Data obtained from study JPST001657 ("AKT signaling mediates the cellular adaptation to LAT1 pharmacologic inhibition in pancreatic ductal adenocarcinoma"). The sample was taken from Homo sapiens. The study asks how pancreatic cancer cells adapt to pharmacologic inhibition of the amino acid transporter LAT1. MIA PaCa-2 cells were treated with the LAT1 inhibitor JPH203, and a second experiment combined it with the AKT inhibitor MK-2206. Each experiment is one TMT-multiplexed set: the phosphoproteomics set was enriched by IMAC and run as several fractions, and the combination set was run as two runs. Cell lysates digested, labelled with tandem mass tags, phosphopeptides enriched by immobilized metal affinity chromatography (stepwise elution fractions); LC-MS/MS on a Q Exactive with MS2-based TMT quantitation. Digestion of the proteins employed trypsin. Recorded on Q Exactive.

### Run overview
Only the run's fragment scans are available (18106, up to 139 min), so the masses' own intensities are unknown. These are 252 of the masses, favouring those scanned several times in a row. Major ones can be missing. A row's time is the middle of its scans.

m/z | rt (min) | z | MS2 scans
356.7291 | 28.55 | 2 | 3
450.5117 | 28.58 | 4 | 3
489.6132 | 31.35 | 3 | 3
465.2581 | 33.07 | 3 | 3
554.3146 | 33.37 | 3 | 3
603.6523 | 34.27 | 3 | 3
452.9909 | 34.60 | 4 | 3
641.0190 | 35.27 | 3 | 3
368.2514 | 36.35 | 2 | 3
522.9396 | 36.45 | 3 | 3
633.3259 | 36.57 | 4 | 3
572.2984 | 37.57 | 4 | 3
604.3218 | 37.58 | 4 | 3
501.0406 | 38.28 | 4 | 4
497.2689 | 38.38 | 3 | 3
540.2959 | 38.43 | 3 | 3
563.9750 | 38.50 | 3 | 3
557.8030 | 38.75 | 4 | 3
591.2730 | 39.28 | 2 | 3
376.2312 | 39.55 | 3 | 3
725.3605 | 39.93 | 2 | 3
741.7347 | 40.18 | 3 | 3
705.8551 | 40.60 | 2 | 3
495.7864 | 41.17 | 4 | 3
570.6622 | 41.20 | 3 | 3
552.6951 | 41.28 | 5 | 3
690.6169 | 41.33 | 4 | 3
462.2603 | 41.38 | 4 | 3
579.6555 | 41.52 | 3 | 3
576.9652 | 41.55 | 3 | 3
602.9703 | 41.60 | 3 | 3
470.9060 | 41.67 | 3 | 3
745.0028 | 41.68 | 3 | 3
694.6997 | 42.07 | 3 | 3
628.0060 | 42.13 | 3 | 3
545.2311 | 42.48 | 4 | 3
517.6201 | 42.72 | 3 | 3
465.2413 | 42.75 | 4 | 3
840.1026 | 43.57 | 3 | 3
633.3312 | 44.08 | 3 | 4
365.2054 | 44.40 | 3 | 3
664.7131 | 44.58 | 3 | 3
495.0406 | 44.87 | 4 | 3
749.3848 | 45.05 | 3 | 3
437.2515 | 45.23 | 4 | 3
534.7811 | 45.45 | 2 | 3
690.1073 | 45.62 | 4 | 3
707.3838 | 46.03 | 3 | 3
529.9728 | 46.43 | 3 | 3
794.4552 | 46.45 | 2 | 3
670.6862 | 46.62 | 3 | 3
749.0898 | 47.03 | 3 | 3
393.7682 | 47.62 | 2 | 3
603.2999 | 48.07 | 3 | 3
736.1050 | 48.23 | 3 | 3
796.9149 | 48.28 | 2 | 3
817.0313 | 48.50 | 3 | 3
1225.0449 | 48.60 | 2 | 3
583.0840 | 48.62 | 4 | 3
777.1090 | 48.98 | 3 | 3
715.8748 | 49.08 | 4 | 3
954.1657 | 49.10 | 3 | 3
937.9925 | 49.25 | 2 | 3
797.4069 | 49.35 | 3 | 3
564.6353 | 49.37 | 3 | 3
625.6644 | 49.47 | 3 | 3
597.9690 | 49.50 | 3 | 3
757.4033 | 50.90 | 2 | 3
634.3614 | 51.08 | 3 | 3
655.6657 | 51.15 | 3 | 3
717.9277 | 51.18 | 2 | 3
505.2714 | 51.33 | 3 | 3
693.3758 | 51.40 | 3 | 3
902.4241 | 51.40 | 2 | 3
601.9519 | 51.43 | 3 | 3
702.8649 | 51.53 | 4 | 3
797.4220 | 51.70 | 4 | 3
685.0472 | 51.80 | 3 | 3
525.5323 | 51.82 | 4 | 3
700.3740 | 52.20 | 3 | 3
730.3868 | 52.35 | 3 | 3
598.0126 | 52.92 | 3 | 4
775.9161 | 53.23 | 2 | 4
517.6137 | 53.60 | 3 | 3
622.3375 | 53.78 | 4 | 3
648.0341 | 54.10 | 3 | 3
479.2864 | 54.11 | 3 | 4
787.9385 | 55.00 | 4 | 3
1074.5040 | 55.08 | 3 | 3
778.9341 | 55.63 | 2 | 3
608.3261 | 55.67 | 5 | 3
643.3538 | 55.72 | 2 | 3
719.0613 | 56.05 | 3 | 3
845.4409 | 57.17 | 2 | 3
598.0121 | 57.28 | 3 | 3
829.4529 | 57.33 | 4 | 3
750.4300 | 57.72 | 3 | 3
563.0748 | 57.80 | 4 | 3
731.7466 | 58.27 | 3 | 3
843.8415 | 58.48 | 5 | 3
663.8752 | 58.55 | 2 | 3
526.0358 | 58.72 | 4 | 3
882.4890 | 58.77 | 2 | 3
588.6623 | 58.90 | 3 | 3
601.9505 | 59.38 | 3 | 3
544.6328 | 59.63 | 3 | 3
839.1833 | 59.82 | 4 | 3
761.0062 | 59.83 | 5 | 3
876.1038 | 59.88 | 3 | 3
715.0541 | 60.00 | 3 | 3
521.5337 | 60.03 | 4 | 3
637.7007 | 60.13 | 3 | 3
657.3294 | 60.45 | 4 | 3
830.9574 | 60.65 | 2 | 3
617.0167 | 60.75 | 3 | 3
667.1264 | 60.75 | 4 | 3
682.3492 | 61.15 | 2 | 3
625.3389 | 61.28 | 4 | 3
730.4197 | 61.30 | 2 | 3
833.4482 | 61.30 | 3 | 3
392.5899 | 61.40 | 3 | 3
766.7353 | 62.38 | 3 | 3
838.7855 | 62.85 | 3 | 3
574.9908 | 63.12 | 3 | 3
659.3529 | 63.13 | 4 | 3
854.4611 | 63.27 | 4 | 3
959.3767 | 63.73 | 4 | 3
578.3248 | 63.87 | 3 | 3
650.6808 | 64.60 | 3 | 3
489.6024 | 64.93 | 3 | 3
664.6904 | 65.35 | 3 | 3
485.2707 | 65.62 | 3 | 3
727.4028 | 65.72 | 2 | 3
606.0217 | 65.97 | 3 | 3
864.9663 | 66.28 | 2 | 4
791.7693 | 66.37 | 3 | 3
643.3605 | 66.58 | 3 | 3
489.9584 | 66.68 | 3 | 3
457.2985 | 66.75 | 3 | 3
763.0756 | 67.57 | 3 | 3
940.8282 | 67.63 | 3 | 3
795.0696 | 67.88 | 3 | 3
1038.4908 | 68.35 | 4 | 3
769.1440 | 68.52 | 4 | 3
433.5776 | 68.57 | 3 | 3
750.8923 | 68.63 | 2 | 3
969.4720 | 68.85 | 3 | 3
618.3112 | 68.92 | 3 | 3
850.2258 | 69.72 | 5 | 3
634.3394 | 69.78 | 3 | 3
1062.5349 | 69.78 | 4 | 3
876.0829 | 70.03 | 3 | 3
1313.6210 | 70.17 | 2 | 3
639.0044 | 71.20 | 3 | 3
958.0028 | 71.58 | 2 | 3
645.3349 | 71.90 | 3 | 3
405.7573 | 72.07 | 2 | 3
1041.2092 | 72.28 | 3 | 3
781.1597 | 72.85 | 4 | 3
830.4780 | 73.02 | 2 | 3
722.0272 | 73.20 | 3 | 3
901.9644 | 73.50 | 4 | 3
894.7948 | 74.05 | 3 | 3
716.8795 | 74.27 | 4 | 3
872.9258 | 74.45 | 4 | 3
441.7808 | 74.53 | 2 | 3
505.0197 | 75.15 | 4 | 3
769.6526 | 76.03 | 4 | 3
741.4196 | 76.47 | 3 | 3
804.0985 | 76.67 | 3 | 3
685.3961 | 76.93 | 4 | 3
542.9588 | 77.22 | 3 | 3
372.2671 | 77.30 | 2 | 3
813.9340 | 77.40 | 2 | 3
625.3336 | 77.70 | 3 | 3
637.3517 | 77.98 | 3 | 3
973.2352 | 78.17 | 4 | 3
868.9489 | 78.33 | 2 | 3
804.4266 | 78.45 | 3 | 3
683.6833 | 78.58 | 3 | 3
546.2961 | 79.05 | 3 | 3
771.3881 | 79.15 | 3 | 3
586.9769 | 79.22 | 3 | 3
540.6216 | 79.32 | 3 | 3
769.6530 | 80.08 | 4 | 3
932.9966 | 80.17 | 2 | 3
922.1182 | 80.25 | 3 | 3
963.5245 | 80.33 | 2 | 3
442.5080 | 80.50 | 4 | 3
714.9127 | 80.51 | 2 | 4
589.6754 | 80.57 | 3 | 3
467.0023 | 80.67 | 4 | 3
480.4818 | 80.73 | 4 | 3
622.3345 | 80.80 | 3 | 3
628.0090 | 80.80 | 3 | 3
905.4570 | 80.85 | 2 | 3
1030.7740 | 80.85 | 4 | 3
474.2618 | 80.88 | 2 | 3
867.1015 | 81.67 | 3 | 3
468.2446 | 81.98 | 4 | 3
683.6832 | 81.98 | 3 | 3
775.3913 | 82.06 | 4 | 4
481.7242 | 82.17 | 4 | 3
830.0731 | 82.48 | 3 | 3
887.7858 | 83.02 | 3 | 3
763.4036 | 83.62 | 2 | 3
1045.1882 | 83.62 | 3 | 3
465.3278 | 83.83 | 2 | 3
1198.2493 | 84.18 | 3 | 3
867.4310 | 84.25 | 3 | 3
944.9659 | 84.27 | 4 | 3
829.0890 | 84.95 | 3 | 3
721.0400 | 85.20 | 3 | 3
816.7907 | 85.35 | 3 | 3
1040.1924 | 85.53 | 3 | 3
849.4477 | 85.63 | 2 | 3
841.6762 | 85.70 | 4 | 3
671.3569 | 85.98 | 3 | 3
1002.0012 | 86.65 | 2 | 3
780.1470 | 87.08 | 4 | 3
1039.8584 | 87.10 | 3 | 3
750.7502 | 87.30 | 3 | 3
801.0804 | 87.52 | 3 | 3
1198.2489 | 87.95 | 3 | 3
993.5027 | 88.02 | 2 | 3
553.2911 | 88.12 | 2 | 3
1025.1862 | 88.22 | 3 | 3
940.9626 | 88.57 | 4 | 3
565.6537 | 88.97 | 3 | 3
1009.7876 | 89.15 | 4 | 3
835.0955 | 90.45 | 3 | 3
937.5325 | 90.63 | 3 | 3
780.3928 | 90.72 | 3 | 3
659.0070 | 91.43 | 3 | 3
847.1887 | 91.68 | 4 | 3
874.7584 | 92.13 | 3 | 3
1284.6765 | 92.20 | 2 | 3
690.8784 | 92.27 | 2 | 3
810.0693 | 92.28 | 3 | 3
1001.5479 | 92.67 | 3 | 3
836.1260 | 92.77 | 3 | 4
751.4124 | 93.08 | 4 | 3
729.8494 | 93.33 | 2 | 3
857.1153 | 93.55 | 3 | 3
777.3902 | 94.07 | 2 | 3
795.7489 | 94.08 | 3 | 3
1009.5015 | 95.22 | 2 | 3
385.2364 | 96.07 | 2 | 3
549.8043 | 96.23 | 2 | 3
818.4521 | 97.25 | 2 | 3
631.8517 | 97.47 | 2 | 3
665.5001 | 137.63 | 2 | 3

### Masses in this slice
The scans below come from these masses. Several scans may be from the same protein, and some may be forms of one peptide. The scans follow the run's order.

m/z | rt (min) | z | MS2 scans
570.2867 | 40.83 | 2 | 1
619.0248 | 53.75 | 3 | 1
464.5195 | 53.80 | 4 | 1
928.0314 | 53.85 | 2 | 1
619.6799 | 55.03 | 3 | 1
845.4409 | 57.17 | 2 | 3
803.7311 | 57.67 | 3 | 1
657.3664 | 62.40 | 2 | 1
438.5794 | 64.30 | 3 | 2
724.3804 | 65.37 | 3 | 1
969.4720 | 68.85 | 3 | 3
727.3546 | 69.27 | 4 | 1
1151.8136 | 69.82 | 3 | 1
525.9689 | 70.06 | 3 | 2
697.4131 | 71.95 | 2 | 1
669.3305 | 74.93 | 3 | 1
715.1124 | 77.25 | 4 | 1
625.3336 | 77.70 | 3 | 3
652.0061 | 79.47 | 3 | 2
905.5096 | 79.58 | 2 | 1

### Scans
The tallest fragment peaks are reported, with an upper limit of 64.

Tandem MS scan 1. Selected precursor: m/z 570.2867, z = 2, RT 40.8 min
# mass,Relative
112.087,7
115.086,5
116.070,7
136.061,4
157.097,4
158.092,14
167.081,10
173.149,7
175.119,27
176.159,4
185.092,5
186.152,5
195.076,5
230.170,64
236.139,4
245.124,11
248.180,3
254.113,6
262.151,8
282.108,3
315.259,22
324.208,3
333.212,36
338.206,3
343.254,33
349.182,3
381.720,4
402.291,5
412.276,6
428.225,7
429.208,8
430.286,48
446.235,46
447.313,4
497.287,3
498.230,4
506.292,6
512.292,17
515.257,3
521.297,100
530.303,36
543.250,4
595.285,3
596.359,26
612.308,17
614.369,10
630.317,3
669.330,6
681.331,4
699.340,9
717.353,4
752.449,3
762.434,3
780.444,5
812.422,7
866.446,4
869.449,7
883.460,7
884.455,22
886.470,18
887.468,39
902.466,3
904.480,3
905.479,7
Call: [TMT6plex]-LSPS[Phospho]PSSR
Conf.: confident
Ions assigned: Imm-R-NH3 112.087; int. SP-CO 157.097; y1-NH3 158.092; int. SP-H2O 167.081; y1 175.119; int. SP 185.092; whole tag 230.170; y2-NH3 245.124; y2 262.151; a1 315.259; b1 343.254; y3 349.182; a2 402.291; b2-H2O 412.276; y4-H2O 428.225; y4-NH3 429.208; b2 430.286; y4 446.235; y5-H3PO4 515.257; prec-H3PO4++ 521.297; b4-H3PO4 596.359; y6-H3PO4 612.308; y7-H3PO4 699.340; b6-H3PO4 780.444

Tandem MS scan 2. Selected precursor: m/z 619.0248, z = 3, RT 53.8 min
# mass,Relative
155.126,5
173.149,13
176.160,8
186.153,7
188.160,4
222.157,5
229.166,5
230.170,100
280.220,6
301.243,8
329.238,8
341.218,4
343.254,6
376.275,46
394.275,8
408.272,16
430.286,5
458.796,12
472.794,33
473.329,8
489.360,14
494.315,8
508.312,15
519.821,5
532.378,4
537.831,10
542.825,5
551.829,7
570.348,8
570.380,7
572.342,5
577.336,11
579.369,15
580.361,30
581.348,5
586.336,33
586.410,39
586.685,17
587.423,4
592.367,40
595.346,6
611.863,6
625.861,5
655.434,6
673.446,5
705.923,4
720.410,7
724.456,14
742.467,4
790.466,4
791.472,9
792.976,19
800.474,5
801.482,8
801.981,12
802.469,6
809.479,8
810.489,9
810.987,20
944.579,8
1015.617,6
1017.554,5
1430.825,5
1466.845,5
Call: [TMT6plex]-VK[TMT6plex]EEASS[Phospho]PLK[TMT6plex]
Conf.: tentative
Not ruled out: [TMT6plex]-VK[TMT6plex]EEAS[Phospho]SPLK[TMT6plex] (tentative)
The doubt is over which residue is modified.
Ions assigned (best match): whole tag 230.170; a1 301.243; b1 329.238; y1 376.275; b3++ 408.272; b4++ 472.794; y2 489.360; b5++ 508.312; b6-H2O++ 542.825; b6++ 551.829; b7-H3PO4++ 586.336; y3 586.410; y4-H3PO4 655.434; y5-H3PO4 742.467; b4 944.579; b5 1015.617

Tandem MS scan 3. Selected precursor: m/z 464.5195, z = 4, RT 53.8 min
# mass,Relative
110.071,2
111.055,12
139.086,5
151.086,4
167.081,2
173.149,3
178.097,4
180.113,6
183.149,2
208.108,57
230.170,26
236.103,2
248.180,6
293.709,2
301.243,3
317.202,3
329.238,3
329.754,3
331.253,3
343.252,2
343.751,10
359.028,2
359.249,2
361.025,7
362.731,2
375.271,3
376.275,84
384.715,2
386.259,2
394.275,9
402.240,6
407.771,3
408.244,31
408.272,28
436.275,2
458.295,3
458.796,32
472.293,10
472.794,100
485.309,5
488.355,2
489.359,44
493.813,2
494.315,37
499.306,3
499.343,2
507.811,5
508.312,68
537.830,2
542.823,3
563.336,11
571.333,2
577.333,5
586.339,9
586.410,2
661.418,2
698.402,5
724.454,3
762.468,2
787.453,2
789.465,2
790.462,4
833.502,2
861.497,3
Call: [TMT6plex]-VK[TMT6plex]EEAS[Phospho]SPLK[TMT6plex]
Conf.: leaning
Not ruled out: [TMT6plex]-VK[TMT6plex]EEASS[Phospho]PLK[TMT6plex] (doubtful)
The doubt is over which residue is modified.
Ions assigned (best match): whole tag 230.170; y3++ 293.709; a1 301.243; b1 329.238; b2++ 343.751; y1-NH3 359.249; y1 376.275; b3++ 408.272; b4++ 472.794; y2 489.359; b5-H2O++ 499.306; b5++ 508.312; b6-H3PO4++ 542.823; b7-H3PO4++ 586.339; y3 586.410

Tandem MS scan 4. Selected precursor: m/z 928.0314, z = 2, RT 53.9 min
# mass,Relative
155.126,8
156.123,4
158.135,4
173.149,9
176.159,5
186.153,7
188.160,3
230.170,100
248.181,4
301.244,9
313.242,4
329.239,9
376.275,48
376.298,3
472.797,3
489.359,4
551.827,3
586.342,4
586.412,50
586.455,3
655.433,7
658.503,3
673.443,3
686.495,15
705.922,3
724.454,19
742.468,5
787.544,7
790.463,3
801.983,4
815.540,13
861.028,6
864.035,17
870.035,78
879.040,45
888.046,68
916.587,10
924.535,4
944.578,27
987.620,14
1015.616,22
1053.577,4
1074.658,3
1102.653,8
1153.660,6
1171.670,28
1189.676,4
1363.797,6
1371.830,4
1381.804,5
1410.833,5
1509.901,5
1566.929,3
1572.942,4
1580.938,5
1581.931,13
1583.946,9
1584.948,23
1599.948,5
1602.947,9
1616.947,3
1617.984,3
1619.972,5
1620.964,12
Call: [TMT6plex]-VK[TMT6plex]EEASS[Phospho]PLK[TMT6plex]
Conf.: confident
Ions assigned: whole tag 230.170; a1 301.244; b1 329.239; y1 376.275; y2 489.359; b6++ 551.827; b7-H3PO4++ 586.342; y3 586.412; y4-H3PO4 655.433; a2 658.503; b2 686.495; y5-H3PO4 742.468; a3 787.544; b3 815.540; prec-H3PO4++ 879.040; a4 916.587; b4 944.578; a5 987.620; b5 1015.616; a6 1074.658; b6 1102.653; b7-H3PO4 1171.670; b9-H3PO4 1381.804

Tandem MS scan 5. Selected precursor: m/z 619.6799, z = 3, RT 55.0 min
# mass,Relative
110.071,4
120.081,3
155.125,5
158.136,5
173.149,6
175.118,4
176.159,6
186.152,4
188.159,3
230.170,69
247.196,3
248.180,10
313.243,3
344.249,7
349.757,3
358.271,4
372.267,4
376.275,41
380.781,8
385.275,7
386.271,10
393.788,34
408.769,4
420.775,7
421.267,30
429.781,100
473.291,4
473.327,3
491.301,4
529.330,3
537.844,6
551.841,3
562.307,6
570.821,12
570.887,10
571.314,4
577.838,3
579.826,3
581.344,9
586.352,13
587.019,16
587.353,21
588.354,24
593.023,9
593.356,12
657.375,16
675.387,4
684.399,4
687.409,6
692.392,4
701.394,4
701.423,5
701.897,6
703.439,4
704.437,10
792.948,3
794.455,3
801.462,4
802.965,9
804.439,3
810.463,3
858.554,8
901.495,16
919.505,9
Call: [TMT6plex]-RK[TMT6plex]DPFS[Phospho]PDK[TMT6plex]
Conf.: confident
Ions assigned: Imm-F 120.081; whole tag 230.170; b2++ 372.267; y1 376.275; b1 386.271; b3-H2O++ 420.775; b3-NH3++ 421.267; b3++ 429.781; y2-H2O 473.291; y2 491.301; b5++ 551.841; b6-H3PO4++ 586.352; prec-H3PO4+++ 587.019; prec-H3PO4+++ isotope 587.353; y3 588.354; y4-H3PO4 657.375; b8-H3PO4++ 692.392; y5-H3PO4 804.439; b3 858.554; y6-H3PO4 901.495

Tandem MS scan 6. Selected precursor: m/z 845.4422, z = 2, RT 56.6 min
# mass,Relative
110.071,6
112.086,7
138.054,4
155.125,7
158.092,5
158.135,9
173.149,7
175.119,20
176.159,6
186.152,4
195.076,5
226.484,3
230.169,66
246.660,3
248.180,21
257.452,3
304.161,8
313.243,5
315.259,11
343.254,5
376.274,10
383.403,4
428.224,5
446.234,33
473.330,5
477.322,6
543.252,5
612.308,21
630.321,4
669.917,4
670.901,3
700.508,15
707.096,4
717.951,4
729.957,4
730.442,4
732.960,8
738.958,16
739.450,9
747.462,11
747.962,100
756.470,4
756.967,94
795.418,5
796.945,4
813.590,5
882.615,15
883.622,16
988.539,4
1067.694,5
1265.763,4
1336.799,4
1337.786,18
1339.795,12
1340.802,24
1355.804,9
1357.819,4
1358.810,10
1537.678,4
Relative to scan 1, this peptide measures about 550.31 Da heavier. Recurring here: that scan's b1, y1 and y4.
Call: [TMT6plex]-LK[TMT6plex]LS[Phospho]PS[Phospho]PSSR
Conf.: fairly confident
Ions assigned: Imm-R-NH3 112.086; y1-NH3 158.092; y1 175.119; whole tag 230.169; a1 315.259; b1 343.254; y4-H2O 428.224; y4 446.234; y6-H3PO4 612.308; b2 700.508; b3 813.590; b4-H3PO4 882.615; b4-H3PO4 isotope 883.622

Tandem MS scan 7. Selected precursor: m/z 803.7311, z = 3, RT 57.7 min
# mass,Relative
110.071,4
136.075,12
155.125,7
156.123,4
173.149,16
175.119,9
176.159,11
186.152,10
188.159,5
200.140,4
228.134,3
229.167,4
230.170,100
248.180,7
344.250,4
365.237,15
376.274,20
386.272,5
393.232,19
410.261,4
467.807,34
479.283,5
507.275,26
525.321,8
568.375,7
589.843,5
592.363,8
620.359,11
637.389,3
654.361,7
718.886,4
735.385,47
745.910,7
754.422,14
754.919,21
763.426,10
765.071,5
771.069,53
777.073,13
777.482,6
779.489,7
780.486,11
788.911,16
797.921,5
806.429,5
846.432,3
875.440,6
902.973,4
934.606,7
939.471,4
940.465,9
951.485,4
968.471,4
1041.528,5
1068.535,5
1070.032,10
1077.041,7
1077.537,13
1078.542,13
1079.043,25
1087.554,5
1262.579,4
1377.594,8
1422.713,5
Call: [TMT6plex]-YNLDAS[Phospho]EEEDSNK[TMT6plex]K[TMT6plex]
Conf.: confident
Ions assigned: Imm-Y 136.075; int. NL-CO 200.140; int. NL 228.134; whole tag 230.170; a1 365.237; y1 376.274; b1 393.232; y4++ 467.807; a2 479.283; b2 507.275; y5++ 525.321; y6++ 589.843; a3 592.363; b3 620.359; y7++ 654.361; y8++ 718.886; b4 735.385; prec-H3PO4+++ 771.069; y10-H3PO4++ 788.911; b5 806.429; y11-H3PO4++ 846.432; b6-H3PO4 875.440; y12-H3PO4++ 902.973; y4 934.606; b13-H3PO4++ 968.471; b9-H3PO4 1262.579; b10-H3PO4 1377.594

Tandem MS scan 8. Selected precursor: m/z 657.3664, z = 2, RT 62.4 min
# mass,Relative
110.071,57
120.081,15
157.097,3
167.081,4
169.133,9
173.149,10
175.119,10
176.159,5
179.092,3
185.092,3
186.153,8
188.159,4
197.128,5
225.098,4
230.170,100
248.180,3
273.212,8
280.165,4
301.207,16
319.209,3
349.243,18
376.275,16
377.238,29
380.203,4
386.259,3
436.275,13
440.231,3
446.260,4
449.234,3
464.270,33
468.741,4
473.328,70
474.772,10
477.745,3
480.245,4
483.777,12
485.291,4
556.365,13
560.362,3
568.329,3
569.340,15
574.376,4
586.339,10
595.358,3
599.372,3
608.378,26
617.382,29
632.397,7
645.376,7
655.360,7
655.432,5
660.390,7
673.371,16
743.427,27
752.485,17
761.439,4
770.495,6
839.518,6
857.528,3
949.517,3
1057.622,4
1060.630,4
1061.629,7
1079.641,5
Call: [TMT6plex]-FSPVT[Phospho]PK[TMT6plex]
Conf.: confident
Ions assigned: Imm-F 120.081; whole tag 230.170; a1 349.243; y1 376.275; b1 377.238; a2 436.275; b2-H2O 446.260; b2 464.270; y2 473.328; y3-H3PO4 556.365; prec-H3PO4++ 608.378; a4 632.397; y4-H3PO4 655.432; b4 660.390; b5-H3PO4 743.427; y5-H3PO4 752.485; y6-H3PO4 839.518

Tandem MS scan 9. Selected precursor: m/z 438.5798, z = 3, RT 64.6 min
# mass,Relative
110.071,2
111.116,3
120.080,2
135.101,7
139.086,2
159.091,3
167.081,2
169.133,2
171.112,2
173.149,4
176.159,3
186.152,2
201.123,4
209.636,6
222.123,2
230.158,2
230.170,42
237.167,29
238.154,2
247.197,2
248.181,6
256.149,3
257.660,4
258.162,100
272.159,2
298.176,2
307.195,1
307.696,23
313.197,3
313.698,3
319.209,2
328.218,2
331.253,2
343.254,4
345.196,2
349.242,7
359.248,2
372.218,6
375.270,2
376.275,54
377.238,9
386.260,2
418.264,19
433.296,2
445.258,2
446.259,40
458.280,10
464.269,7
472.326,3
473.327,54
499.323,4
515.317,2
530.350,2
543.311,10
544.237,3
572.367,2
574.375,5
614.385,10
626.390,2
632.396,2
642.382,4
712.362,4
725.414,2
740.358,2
Same neutral mass as scan 8, at another charge, but 2 min later. A modification may sit on another residue here, which would move the fragments between the two sites. Shared peaks include that scan's b1, y1 and y2.
Call: [TMT6plex]-FS[Phospho]PVTPK[TMT6plex]
Conf.: confident
Ions assigned: Imm-F 120.080; int. VT 201.123; whole tag 230.170; y2++ 237.167; int. PVT 298.176; y4-H2O++ 328.218; a1 349.242; y1-NH3 359.248; y1 376.275; b1 377.238; b2-H3PO4 446.259; y2 473.327; b3-H3PO4 543.311; b2 544.237; y3 574.375; b4-H3PO4 642.382; a4 712.362; b4 740.358

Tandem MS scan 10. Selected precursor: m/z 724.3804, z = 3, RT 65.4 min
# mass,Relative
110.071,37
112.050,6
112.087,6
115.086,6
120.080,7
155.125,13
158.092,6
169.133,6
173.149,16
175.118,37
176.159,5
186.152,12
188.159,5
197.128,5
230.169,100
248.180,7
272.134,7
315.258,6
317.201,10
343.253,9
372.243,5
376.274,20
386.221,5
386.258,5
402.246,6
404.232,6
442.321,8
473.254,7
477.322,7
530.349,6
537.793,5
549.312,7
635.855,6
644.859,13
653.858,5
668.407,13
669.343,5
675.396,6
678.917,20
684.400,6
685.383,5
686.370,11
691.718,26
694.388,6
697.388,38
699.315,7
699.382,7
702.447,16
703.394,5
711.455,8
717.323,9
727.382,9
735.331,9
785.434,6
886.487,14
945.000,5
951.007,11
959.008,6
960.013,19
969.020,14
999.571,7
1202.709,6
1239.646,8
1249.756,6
Call: [TMT6plex]-SSS[Phospho]EDK[TMT6plex]ITVHFINR
Conf.: fairly confident
Not ruled out: [TMT6plex]-SS[Phospho]SEDK[TMT6plex]ITVHFINR (doubtful)
The doubt is over which residue is modified.
Ions assigned (best match): Imm-H 110.071; Imm-R-NH3 112.087; Imm-F 120.080; y1-NH3 158.092; y1 175.118; whole tag 230.169; y2-NH3 272.134; b1 317.201; b2-H2O 386.221; y3 402.246; b2 404.232; b3-H3PO4 473.254; b6-H3PO4++ 537.793; y4 549.312; b8-H3PO4++ 644.859; y5-NH3 669.343; y9++ 678.917; y5 686.370; prec-H3PO4+++ 691.718; b9-H3PO4++ 694.388; b5-H3PO4 717.323; y6 785.434; y7 886.487; y8 999.571

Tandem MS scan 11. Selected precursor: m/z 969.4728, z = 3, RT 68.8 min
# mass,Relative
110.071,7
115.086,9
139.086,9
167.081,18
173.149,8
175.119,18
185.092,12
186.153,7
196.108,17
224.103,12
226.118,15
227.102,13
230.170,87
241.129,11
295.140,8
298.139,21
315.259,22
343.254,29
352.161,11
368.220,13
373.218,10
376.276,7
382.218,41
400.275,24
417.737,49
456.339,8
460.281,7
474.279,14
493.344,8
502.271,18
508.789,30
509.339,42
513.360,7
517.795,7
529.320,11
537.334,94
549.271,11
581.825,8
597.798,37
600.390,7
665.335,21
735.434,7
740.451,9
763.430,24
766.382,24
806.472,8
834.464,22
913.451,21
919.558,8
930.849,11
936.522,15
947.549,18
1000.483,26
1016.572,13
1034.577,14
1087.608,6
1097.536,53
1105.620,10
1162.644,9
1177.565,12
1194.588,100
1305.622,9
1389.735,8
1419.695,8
Call: [TMT6plex]-LGHPEALSAGTGS[Phospho]PQPPSFTYAQQR
Conf.: fairly confident
Not ruled out: [TMT6plex]-LGHPEALSAGT[Phospho]GSPQPPSFTYAQQR (doubtful)
The doubt is over which residue is modified.
Ions assigned (best match): Imm-H 110.071; int. PS-H2O 167.081; y1 175.119; int. PS 185.092; int. PQ 226.118; int. PE 227.102; whole tag 230.170; int. PEA 298.139; a1 315.259; b1 343.254; b5++ 382.218; b2 400.275; b6++ 417.737; b7++ 474.279; y4 502.271; b8-H2O++ 508.789; a3 509.339; b8++ 517.795; b3 537.334; y9++ 549.271; b10++ 581.825; y10++ 597.798; y5 665.335; a5 735.434; b5 763.430; y6 766.382; a6 806.472; b6 834.464; y7 913.451; a7 919.558; b7 947.549; y8 1000.483; b8-H2O 1016.572; b8 1034.577; b9-H2O 1087.608; y9 1097.536; b9 1105.620; b10 1162.644; y10-NH3 1177.565; y10 1194.588; y11-NH3 1305.622; b13-H3PO4 1389.735; y12 1419.695

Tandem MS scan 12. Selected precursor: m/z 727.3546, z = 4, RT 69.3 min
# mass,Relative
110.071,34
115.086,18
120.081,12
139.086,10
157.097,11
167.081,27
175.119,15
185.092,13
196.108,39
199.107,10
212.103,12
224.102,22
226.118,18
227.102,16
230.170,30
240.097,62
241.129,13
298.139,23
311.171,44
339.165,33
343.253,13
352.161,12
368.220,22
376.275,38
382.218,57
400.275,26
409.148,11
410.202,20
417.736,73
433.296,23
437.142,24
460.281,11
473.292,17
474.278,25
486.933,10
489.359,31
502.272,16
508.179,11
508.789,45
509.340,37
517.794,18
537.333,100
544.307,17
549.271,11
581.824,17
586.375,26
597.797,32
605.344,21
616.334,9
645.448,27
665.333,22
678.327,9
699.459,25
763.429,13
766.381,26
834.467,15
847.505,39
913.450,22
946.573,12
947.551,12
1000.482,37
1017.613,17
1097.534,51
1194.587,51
The same neutral mass as scan 11, in a different charge state and at about the same time. Recurring here: scan 11's y5, y6, y7, y8, y9, y9++, y10 and y10++.
Call: [TMT6plex]-LGHPEALSAGTGS[Phospho]PQPPSFTYAQQR
Conf.: fairly confident
Not ruled out: [TMT6plex]-LGHPEALSAGT[Phospho]GSPQPPSFTYAQQR (doubtful)
The doubt is over which residue is modified.
Ions assigned (best match): Imm-H 110.071; Imm-F 120.081; int. PS-CO 157.097; int. PS-H2O 167.081; y1 175.119; int. PS 185.092; int. PE-CO 199.107; int. PQ 226.118; int. PE 227.102; whole tag 230.170; int. PEA 298.139; b1 343.253; b5++ 382.218; b2 400.275; int. QPPS 410.202; b6++ 417.736; b7++ 474.278; y4 502.272; b8-H2O++ 508.789; a3 509.340; b8++ 517.794; b3 537.333; b9-H2O++ 544.307; y9++ 549.271; b10++ 581.824; y10++ 597.797; y5 665.333; b5 763.429; y6 766.381; b6 834.467; y7 913.450; b7 947.551; y8 1000.482; y9 1097.534; y10 1194.587

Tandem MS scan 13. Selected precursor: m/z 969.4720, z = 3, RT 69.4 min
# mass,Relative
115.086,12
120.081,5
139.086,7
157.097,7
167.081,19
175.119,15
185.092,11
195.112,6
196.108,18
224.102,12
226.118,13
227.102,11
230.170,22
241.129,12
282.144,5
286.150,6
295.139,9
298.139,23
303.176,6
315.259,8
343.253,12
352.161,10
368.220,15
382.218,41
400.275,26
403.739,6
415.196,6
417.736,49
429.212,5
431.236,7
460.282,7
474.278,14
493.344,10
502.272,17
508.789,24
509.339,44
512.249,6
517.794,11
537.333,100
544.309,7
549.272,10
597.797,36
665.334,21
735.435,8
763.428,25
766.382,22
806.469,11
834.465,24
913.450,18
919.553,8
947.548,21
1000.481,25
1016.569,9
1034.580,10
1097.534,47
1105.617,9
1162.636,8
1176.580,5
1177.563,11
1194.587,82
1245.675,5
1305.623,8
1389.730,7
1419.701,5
Same precursor as scan 11. Recurring here: scan 11's y6, y7, y8, y9, y9++, y10, y10++ and y12.
Call: [TMT6plex]-LGHPEALSAGTGS[Phospho]PQPPSFTYAQQR
Conf.: leaning
Not ruled out: [TMT6plex]-LGHPEALSAGT[Phospho]GSPQPPSFTYAQQR (doubtful)
The doubt is over which residue is modified.
Ions assigned (best match): Imm-F 120.081; int. PS-CO 157.097; int. PS-H2O 167.081; y1 175.119; int. PS 185.092; int. PP 195.112; int. PQ 226.118; int. PE 227.102; whole tag 230.170; int. PPS 282.144; y2-NH3 286.150; int. PEA 298.139; y2 303.176; a1 315.259; b1 343.253; b5++ 382.218; b2 400.275; b6++ 417.736; int. PPSF 429.212; y3 431.236; b7++ 474.278; y4 502.272; b8-H2O++ 508.789; a3 509.339; b8++ 517.794; b3 537.333; b9-H2O++ 544.309; y9++ 549.272; y10++ 597.797; y5 665.334; a5 735.435; b5 763.428; y6 766.382; a6 806.469; b6 834.465; y7 913.450; a7 919.553; b7 947.548; y8 1000.481; b8-H2O 1016.569; b8 1034.580; y9 1097.534; b9 1105.617; b10 1162.636; y10-H2O 1176.580; y10-NH3 1177.563; y10 1194.587; b11-H2O 1245.675; y11-NH3 1305.623; b13-H3PO4 1389.730; y12 1419.701

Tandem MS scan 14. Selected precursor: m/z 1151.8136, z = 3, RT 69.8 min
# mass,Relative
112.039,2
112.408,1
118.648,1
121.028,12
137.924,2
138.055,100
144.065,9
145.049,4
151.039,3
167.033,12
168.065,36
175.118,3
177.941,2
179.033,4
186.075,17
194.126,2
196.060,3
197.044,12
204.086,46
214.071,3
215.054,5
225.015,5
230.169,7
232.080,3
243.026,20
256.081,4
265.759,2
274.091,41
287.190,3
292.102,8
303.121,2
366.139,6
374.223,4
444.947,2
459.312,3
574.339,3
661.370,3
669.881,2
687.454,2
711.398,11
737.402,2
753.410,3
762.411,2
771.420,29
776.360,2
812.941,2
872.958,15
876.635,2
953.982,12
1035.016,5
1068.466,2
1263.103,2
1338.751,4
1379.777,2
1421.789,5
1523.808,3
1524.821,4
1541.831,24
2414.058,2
Call: not identified

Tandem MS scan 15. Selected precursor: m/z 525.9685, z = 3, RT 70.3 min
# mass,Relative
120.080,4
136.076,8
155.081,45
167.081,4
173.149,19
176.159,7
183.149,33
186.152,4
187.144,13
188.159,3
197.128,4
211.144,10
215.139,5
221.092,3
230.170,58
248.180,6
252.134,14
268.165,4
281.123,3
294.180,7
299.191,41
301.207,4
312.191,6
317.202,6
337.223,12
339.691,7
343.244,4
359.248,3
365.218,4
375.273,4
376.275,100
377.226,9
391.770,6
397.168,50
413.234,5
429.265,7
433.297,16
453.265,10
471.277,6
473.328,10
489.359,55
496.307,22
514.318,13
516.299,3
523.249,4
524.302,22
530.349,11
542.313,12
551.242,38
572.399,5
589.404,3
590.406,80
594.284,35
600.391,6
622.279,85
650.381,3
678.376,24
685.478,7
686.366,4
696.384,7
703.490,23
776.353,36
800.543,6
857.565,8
Call: [TMT6plex]-S[Phospho]PGAPGPLTLK[TMT6plex]
Conf.: confident
Ions assigned: int. PG 155.081; int. PL-CO 183.149; int. LT-CO 187.144; int. LT-H2O 197.128; int. PL 211.144; int. LT 215.139; whole tag 230.170; int. PGP 252.134; int. GPL 268.165; int. PLT-H2O 294.180; int. PLT 312.191; y4-H2O++ 343.244; y1-NH3 359.248; int. PGPL 365.218; y1 376.275; y5-H2O++ 391.770; b1 397.168; b3-H3PO4 453.265; y2 489.359; a3 523.249; b4-H3PO4 524.302; b3 551.242; y3-H2O 572.399; y3 590.406; a4 594.284; b4 622.279; b6-H3PO4 678.376; y4-H2O 685.478; y4 703.490; b6 776.353; y5 800.543; y6 857.565

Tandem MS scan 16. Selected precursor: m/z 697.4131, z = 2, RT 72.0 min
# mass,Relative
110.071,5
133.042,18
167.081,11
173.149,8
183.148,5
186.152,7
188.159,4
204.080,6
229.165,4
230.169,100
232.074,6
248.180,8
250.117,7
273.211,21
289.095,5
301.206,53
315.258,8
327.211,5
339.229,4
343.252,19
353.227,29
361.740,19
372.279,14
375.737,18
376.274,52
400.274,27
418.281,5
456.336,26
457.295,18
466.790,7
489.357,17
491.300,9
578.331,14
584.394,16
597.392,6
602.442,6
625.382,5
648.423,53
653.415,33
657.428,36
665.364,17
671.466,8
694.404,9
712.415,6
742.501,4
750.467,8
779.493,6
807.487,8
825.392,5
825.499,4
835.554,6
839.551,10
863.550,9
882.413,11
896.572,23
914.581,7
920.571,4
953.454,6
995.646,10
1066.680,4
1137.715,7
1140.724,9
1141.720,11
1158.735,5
Call: [TMT6plex]-AVGPAS[Phospho]ILK[TMT6plex]
Conf.: confident
Ions assigned: whole tag 230.169; a1 273.211; b1 301.206; a2 372.279; y1 376.274; b2 400.274; b3 457.295; y2 489.357; a5 597.392; y3 602.442; b5 625.382; prec-H3PO4++ 648.423; y4-H3PO4 671.466; b6-H3PO4 694.404; y5-H3PO4 742.501; b7-H3PO4 807.487; y6-H3PO4 839.551; y7-H3PO4 896.572; b8-H3PO4 920.571; y8-H3PO4 995.646

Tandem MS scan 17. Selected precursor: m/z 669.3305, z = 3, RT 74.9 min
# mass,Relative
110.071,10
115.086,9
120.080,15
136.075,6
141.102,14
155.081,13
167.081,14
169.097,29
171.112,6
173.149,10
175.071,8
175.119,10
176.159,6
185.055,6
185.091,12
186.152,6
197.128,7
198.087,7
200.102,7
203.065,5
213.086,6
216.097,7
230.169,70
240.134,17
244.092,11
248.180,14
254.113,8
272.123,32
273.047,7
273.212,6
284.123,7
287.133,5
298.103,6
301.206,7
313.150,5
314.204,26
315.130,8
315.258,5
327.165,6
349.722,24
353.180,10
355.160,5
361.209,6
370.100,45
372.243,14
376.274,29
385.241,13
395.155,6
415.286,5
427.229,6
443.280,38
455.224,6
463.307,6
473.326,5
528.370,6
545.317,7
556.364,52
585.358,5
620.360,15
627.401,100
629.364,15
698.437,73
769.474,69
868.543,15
Call: [TMT6plex]-AAALAAAVAQDPAASGAPSS[Phospho]
Conf.: tentative
Not ruled out: [TMT6plex]-AAALAAAVAQDPAASGAPS[Phospho]S (tentative)
The doubt is over which residue is modified.
Ions assigned (best match): int. PA-CO 141.102; int. PS-H2O 167.081; int. PA 169.097; int. AV 171.112; y2-H3PO4 175.071; int. PS 185.091; int. ASG-H2O 198.087; int. AQ 200.102; int. DP 213.086; int. ASG 216.097; whole tag 230.169; int. PAA 240.134; int. QD 244.092; y3-H3PO4 272.123; y2 273.047; a1 273.212; int. DPA 284.123; int. AASG 287.133; b1 301.206; int. SGAP 313.150; int. AQD 315.130; int. PAAS 327.165; int. DPAA 355.160; y3 370.100; b2 372.243; a3 415.286; b3 443.280; int. PAASGA 455.224; a4 528.370; b4 556.364; b5 627.401; b6 698.437; b7 769.474; b8 868.543

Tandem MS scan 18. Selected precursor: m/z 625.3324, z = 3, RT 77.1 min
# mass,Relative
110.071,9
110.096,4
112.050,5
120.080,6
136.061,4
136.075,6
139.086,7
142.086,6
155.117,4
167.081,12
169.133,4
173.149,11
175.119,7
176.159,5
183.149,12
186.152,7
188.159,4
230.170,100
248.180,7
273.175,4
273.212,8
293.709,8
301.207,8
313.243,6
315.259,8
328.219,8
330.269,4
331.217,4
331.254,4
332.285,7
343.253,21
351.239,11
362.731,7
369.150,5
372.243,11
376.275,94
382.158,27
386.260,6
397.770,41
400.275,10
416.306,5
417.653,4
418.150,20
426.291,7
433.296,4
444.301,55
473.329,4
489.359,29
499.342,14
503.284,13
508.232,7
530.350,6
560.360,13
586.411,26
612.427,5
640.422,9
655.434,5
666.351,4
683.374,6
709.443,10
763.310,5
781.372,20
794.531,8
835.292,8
Call: no peptide assigned

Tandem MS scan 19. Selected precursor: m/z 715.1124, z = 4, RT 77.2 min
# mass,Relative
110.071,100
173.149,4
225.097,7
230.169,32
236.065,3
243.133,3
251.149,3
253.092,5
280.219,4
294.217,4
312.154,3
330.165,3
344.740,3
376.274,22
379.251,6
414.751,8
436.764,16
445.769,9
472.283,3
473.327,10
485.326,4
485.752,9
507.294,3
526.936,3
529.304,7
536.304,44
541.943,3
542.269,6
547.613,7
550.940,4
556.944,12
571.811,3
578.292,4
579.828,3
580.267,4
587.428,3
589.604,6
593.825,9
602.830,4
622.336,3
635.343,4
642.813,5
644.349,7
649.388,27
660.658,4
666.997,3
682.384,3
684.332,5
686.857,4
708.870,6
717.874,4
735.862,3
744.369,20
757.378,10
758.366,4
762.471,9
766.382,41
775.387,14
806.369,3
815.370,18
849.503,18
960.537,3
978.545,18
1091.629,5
Call: [TMT6plex]-K[TMT6plex]TS[Phospho]DANETEDHLESLIC[Carbamidomethyl]K[TMT6plex]
Conf.: fairly confident
Not ruled out: [TMT6plex]-K[TMT6plex]T[Phospho]SDANETEDHLESLIC[Carbamidomethyl]K[TMT6plex] (doubtful)
The doubt is over which residue is modified.
Ions assigned (best match): Imm-H 110.071; int. DH-CO 225.097; whole tag 230.169; int. LE 243.133; int. HL 251.149; int. DH 253.092; b1++ 294.217; int. LES-H2O 312.154; int. LES 330.165; b2++ 344.740; y1 376.274; b3-H3PO4++ 379.251; b4-H3PO4++ 436.764; b5-H3PO4++ 472.283; b4++ 485.752; b6-H3PO4++ 529.304; y2 536.304; b6++ 578.292; b1 587.428; b11+++ 589.604; b7-H3PO4++ 593.825; b7++ 642.813; b8-H3PO4++ 644.349; y3 649.388; b8-H2O++ 684.332; b9-H3PO4++ 708.870; y4 762.471; b10-H3PO4++ 766.382; b10-H2O++ 806.369; b10++ 815.370; y5 849.503; y6-H2O 960.537; y6 978.545; y7 1091.629

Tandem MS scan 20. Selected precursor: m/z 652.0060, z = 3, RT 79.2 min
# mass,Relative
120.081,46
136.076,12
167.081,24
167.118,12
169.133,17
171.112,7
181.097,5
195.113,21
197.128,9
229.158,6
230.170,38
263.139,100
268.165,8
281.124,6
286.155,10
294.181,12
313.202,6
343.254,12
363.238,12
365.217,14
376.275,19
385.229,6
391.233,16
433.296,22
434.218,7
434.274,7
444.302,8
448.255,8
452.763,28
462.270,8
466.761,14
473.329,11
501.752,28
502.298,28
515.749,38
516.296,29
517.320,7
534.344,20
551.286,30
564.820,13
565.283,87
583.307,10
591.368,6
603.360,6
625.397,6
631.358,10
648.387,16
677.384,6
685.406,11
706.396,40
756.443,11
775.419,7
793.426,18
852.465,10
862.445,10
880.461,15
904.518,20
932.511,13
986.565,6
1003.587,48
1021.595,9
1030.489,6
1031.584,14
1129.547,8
Call: [TMT6plex]-ARVS[Phospho]SGYVPPPVATPF
Conf.: leaning
Not ruled out: [TMT6plex]-ARVSS[Phospho]GYVPPPVATPF (doubtful)
The doubt is over which residue is modified.
Ions assigned (best match): Imm-F 120.081; Imm-Y 136.076; b2++ 229.158; whole tag 230.170; y2 263.139; int. PVA 268.165; int. VPP 294.181; b4-H3PO4++ 313.202; int. PPVA 365.217; b6-H3PO4++ 385.229; int. VPPP 391.233; b6++ 434.218; int. PPPVA 462.270; b7-H3PO4++ 466.761; b7++ 515.749; b8-H3PO4++ 516.296; b9-H3PO4++ 564.820; b8++ 565.283; b4-H3PO4 625.397; b7-H3PO4 932.511; b7 1030.489; b8-H3PO4 1031.584

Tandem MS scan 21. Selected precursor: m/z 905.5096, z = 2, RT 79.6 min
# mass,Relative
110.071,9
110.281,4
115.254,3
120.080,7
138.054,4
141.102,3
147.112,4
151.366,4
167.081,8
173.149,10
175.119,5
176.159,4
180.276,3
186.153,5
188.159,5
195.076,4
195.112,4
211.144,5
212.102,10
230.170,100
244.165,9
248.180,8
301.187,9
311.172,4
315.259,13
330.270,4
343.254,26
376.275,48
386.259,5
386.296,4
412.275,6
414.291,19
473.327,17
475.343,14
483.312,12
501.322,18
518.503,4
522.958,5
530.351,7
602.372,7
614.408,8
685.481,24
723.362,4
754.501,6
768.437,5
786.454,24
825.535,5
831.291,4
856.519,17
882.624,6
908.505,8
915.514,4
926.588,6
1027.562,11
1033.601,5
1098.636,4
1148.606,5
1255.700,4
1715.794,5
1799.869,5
Call: [TMT6plex]-LASLGDTAS[Phospho]PLVK[TMT6plex]
Conf.: confident
Ions assigned: int. PL 211.144; whole tag 230.170; a1 315.259; b1 343.254; y1 376.275; a2 386.296; b2 414.291; a3 473.327; y2 475.343; b3-H2O 483.312; b3 501.322; b4 614.408; y4 685.481; y5-H3PO4 754.501; b6-H2O 768.437; b6 786.454; y6-H3PO4 825.535; prec-H3PO4++ 856.519; y7-H3PO4 926.588; b9-H3PO4 1027.562; y9-H3PO4 1098.636

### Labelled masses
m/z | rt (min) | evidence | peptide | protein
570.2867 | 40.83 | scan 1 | [TMT6plex]-LSPS[Phospho]PSSR | LMNB2 (or a close relative)
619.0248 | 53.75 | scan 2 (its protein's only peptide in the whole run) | [TMT6plex]-VK[TMT6plex]EEASS[Phospho]PLK[TMT6plex] (site uncertain) | RERE (rests on one peptide)
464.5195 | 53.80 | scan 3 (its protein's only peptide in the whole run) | [TMT6plex]-VK[TMT6plex]EEAS[Phospho]SPLK[TMT6plex] (site uncertain) | RERE (rests on one peptide)
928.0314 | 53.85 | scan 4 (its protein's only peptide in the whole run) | [TMT6plex]-VK[TMT6plex]EEASS[Phospho]PLK[TMT6plex] | RERE (rests on one peptide)
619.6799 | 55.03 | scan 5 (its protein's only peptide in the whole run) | [TMT6plex]-RK[TMT6plex]DPFS[Phospho]PDK[TMT6plex] | BRMS1L (rests on one peptide)
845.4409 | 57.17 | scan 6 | [TMT6plex]-LK[TMT6plex]LS[Phospho]PS[Phospho]PSSR | LMNB2 (or a close relative)
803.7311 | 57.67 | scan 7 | [TMT6plex]-YNLDAS[Phospho]EEEDSNK[TMT6plex]K[TMT6plex] | ZRANB2
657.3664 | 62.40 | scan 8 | [TMT6plex]-FSPVT[Phospho]PK[TMT6plex] | ZYX
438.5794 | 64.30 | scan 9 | [TMT6plex]-FS[Phospho]PVTPK[TMT6plex] | ZYX
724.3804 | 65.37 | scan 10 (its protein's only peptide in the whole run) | [TMT6plex]-SSS[Phospho]EDK[TMT6plex]ITVHFINR (site uncertain) | FDX1 (rests on one peptide)
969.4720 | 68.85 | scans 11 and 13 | [TMT6plex]-LGHPEALSAGTGS[Phospho]PQPPSFTYAQQR (site uncertain) | ZYX
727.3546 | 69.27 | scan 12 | [TMT6plex]-LGHPEALSAGTGS[Phospho]PQPPSFTYAQQR (site uncertain) | ZYX
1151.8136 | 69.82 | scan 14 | unknown | -
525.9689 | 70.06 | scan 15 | [TMT6plex]-S[Phospho]PGAPGPLTLK[TMT6plex] | ZYX
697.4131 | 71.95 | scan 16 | [TMT6plex]-AVGPAS[Phospho]ILK[TMT6plex] | ZRANB2
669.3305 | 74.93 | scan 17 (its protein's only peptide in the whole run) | [TMT6plex]-AAALAAAVAQDPAASGAPSS[Phospho] (site uncertain) | GADD45GIP1 (rests on one peptide)
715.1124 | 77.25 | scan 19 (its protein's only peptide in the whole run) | [TMT6plex]-K[TMT6plex]TS[Phospho]DANETEDHLESLIC[Carbamidomethyl]K[TMT6plex] (site uncertain) | NCBP1 (rests on one peptide)
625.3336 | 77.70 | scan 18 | unknown | -
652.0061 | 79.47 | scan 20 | [TMT6plex]-ARVS[Phospho]SGYVPPPVATPF (site uncertain) | ZYX
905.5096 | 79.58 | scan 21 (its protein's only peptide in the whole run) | [TMT6plex]-LASLGDTAS[Phospho]PLVK[TMT6plex] | ARHGAP11A (rests on one peptide)

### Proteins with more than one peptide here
- Scans 1 and 6: 2 peptides of Lamin-B2 (LMNB2, Q03252). These scans cover residues 402-411 of its 620 residues. Each could also come from a close relative.
- Scans 7 and 16: 2 peptides of Zinc finger Ran-binding domain-containing protein 2 (ZRANB2, O95218). These scans cover residues 138-146 and 183-196 of its 330 residues.
- Scans 8, 9, 11, 12, 13, 15 and 20: 4 peptides of Zyxin (ZYX, Q15942). These scans cover residues 166-181, 266-272, 296-320 and 344-354 of its 572 residues.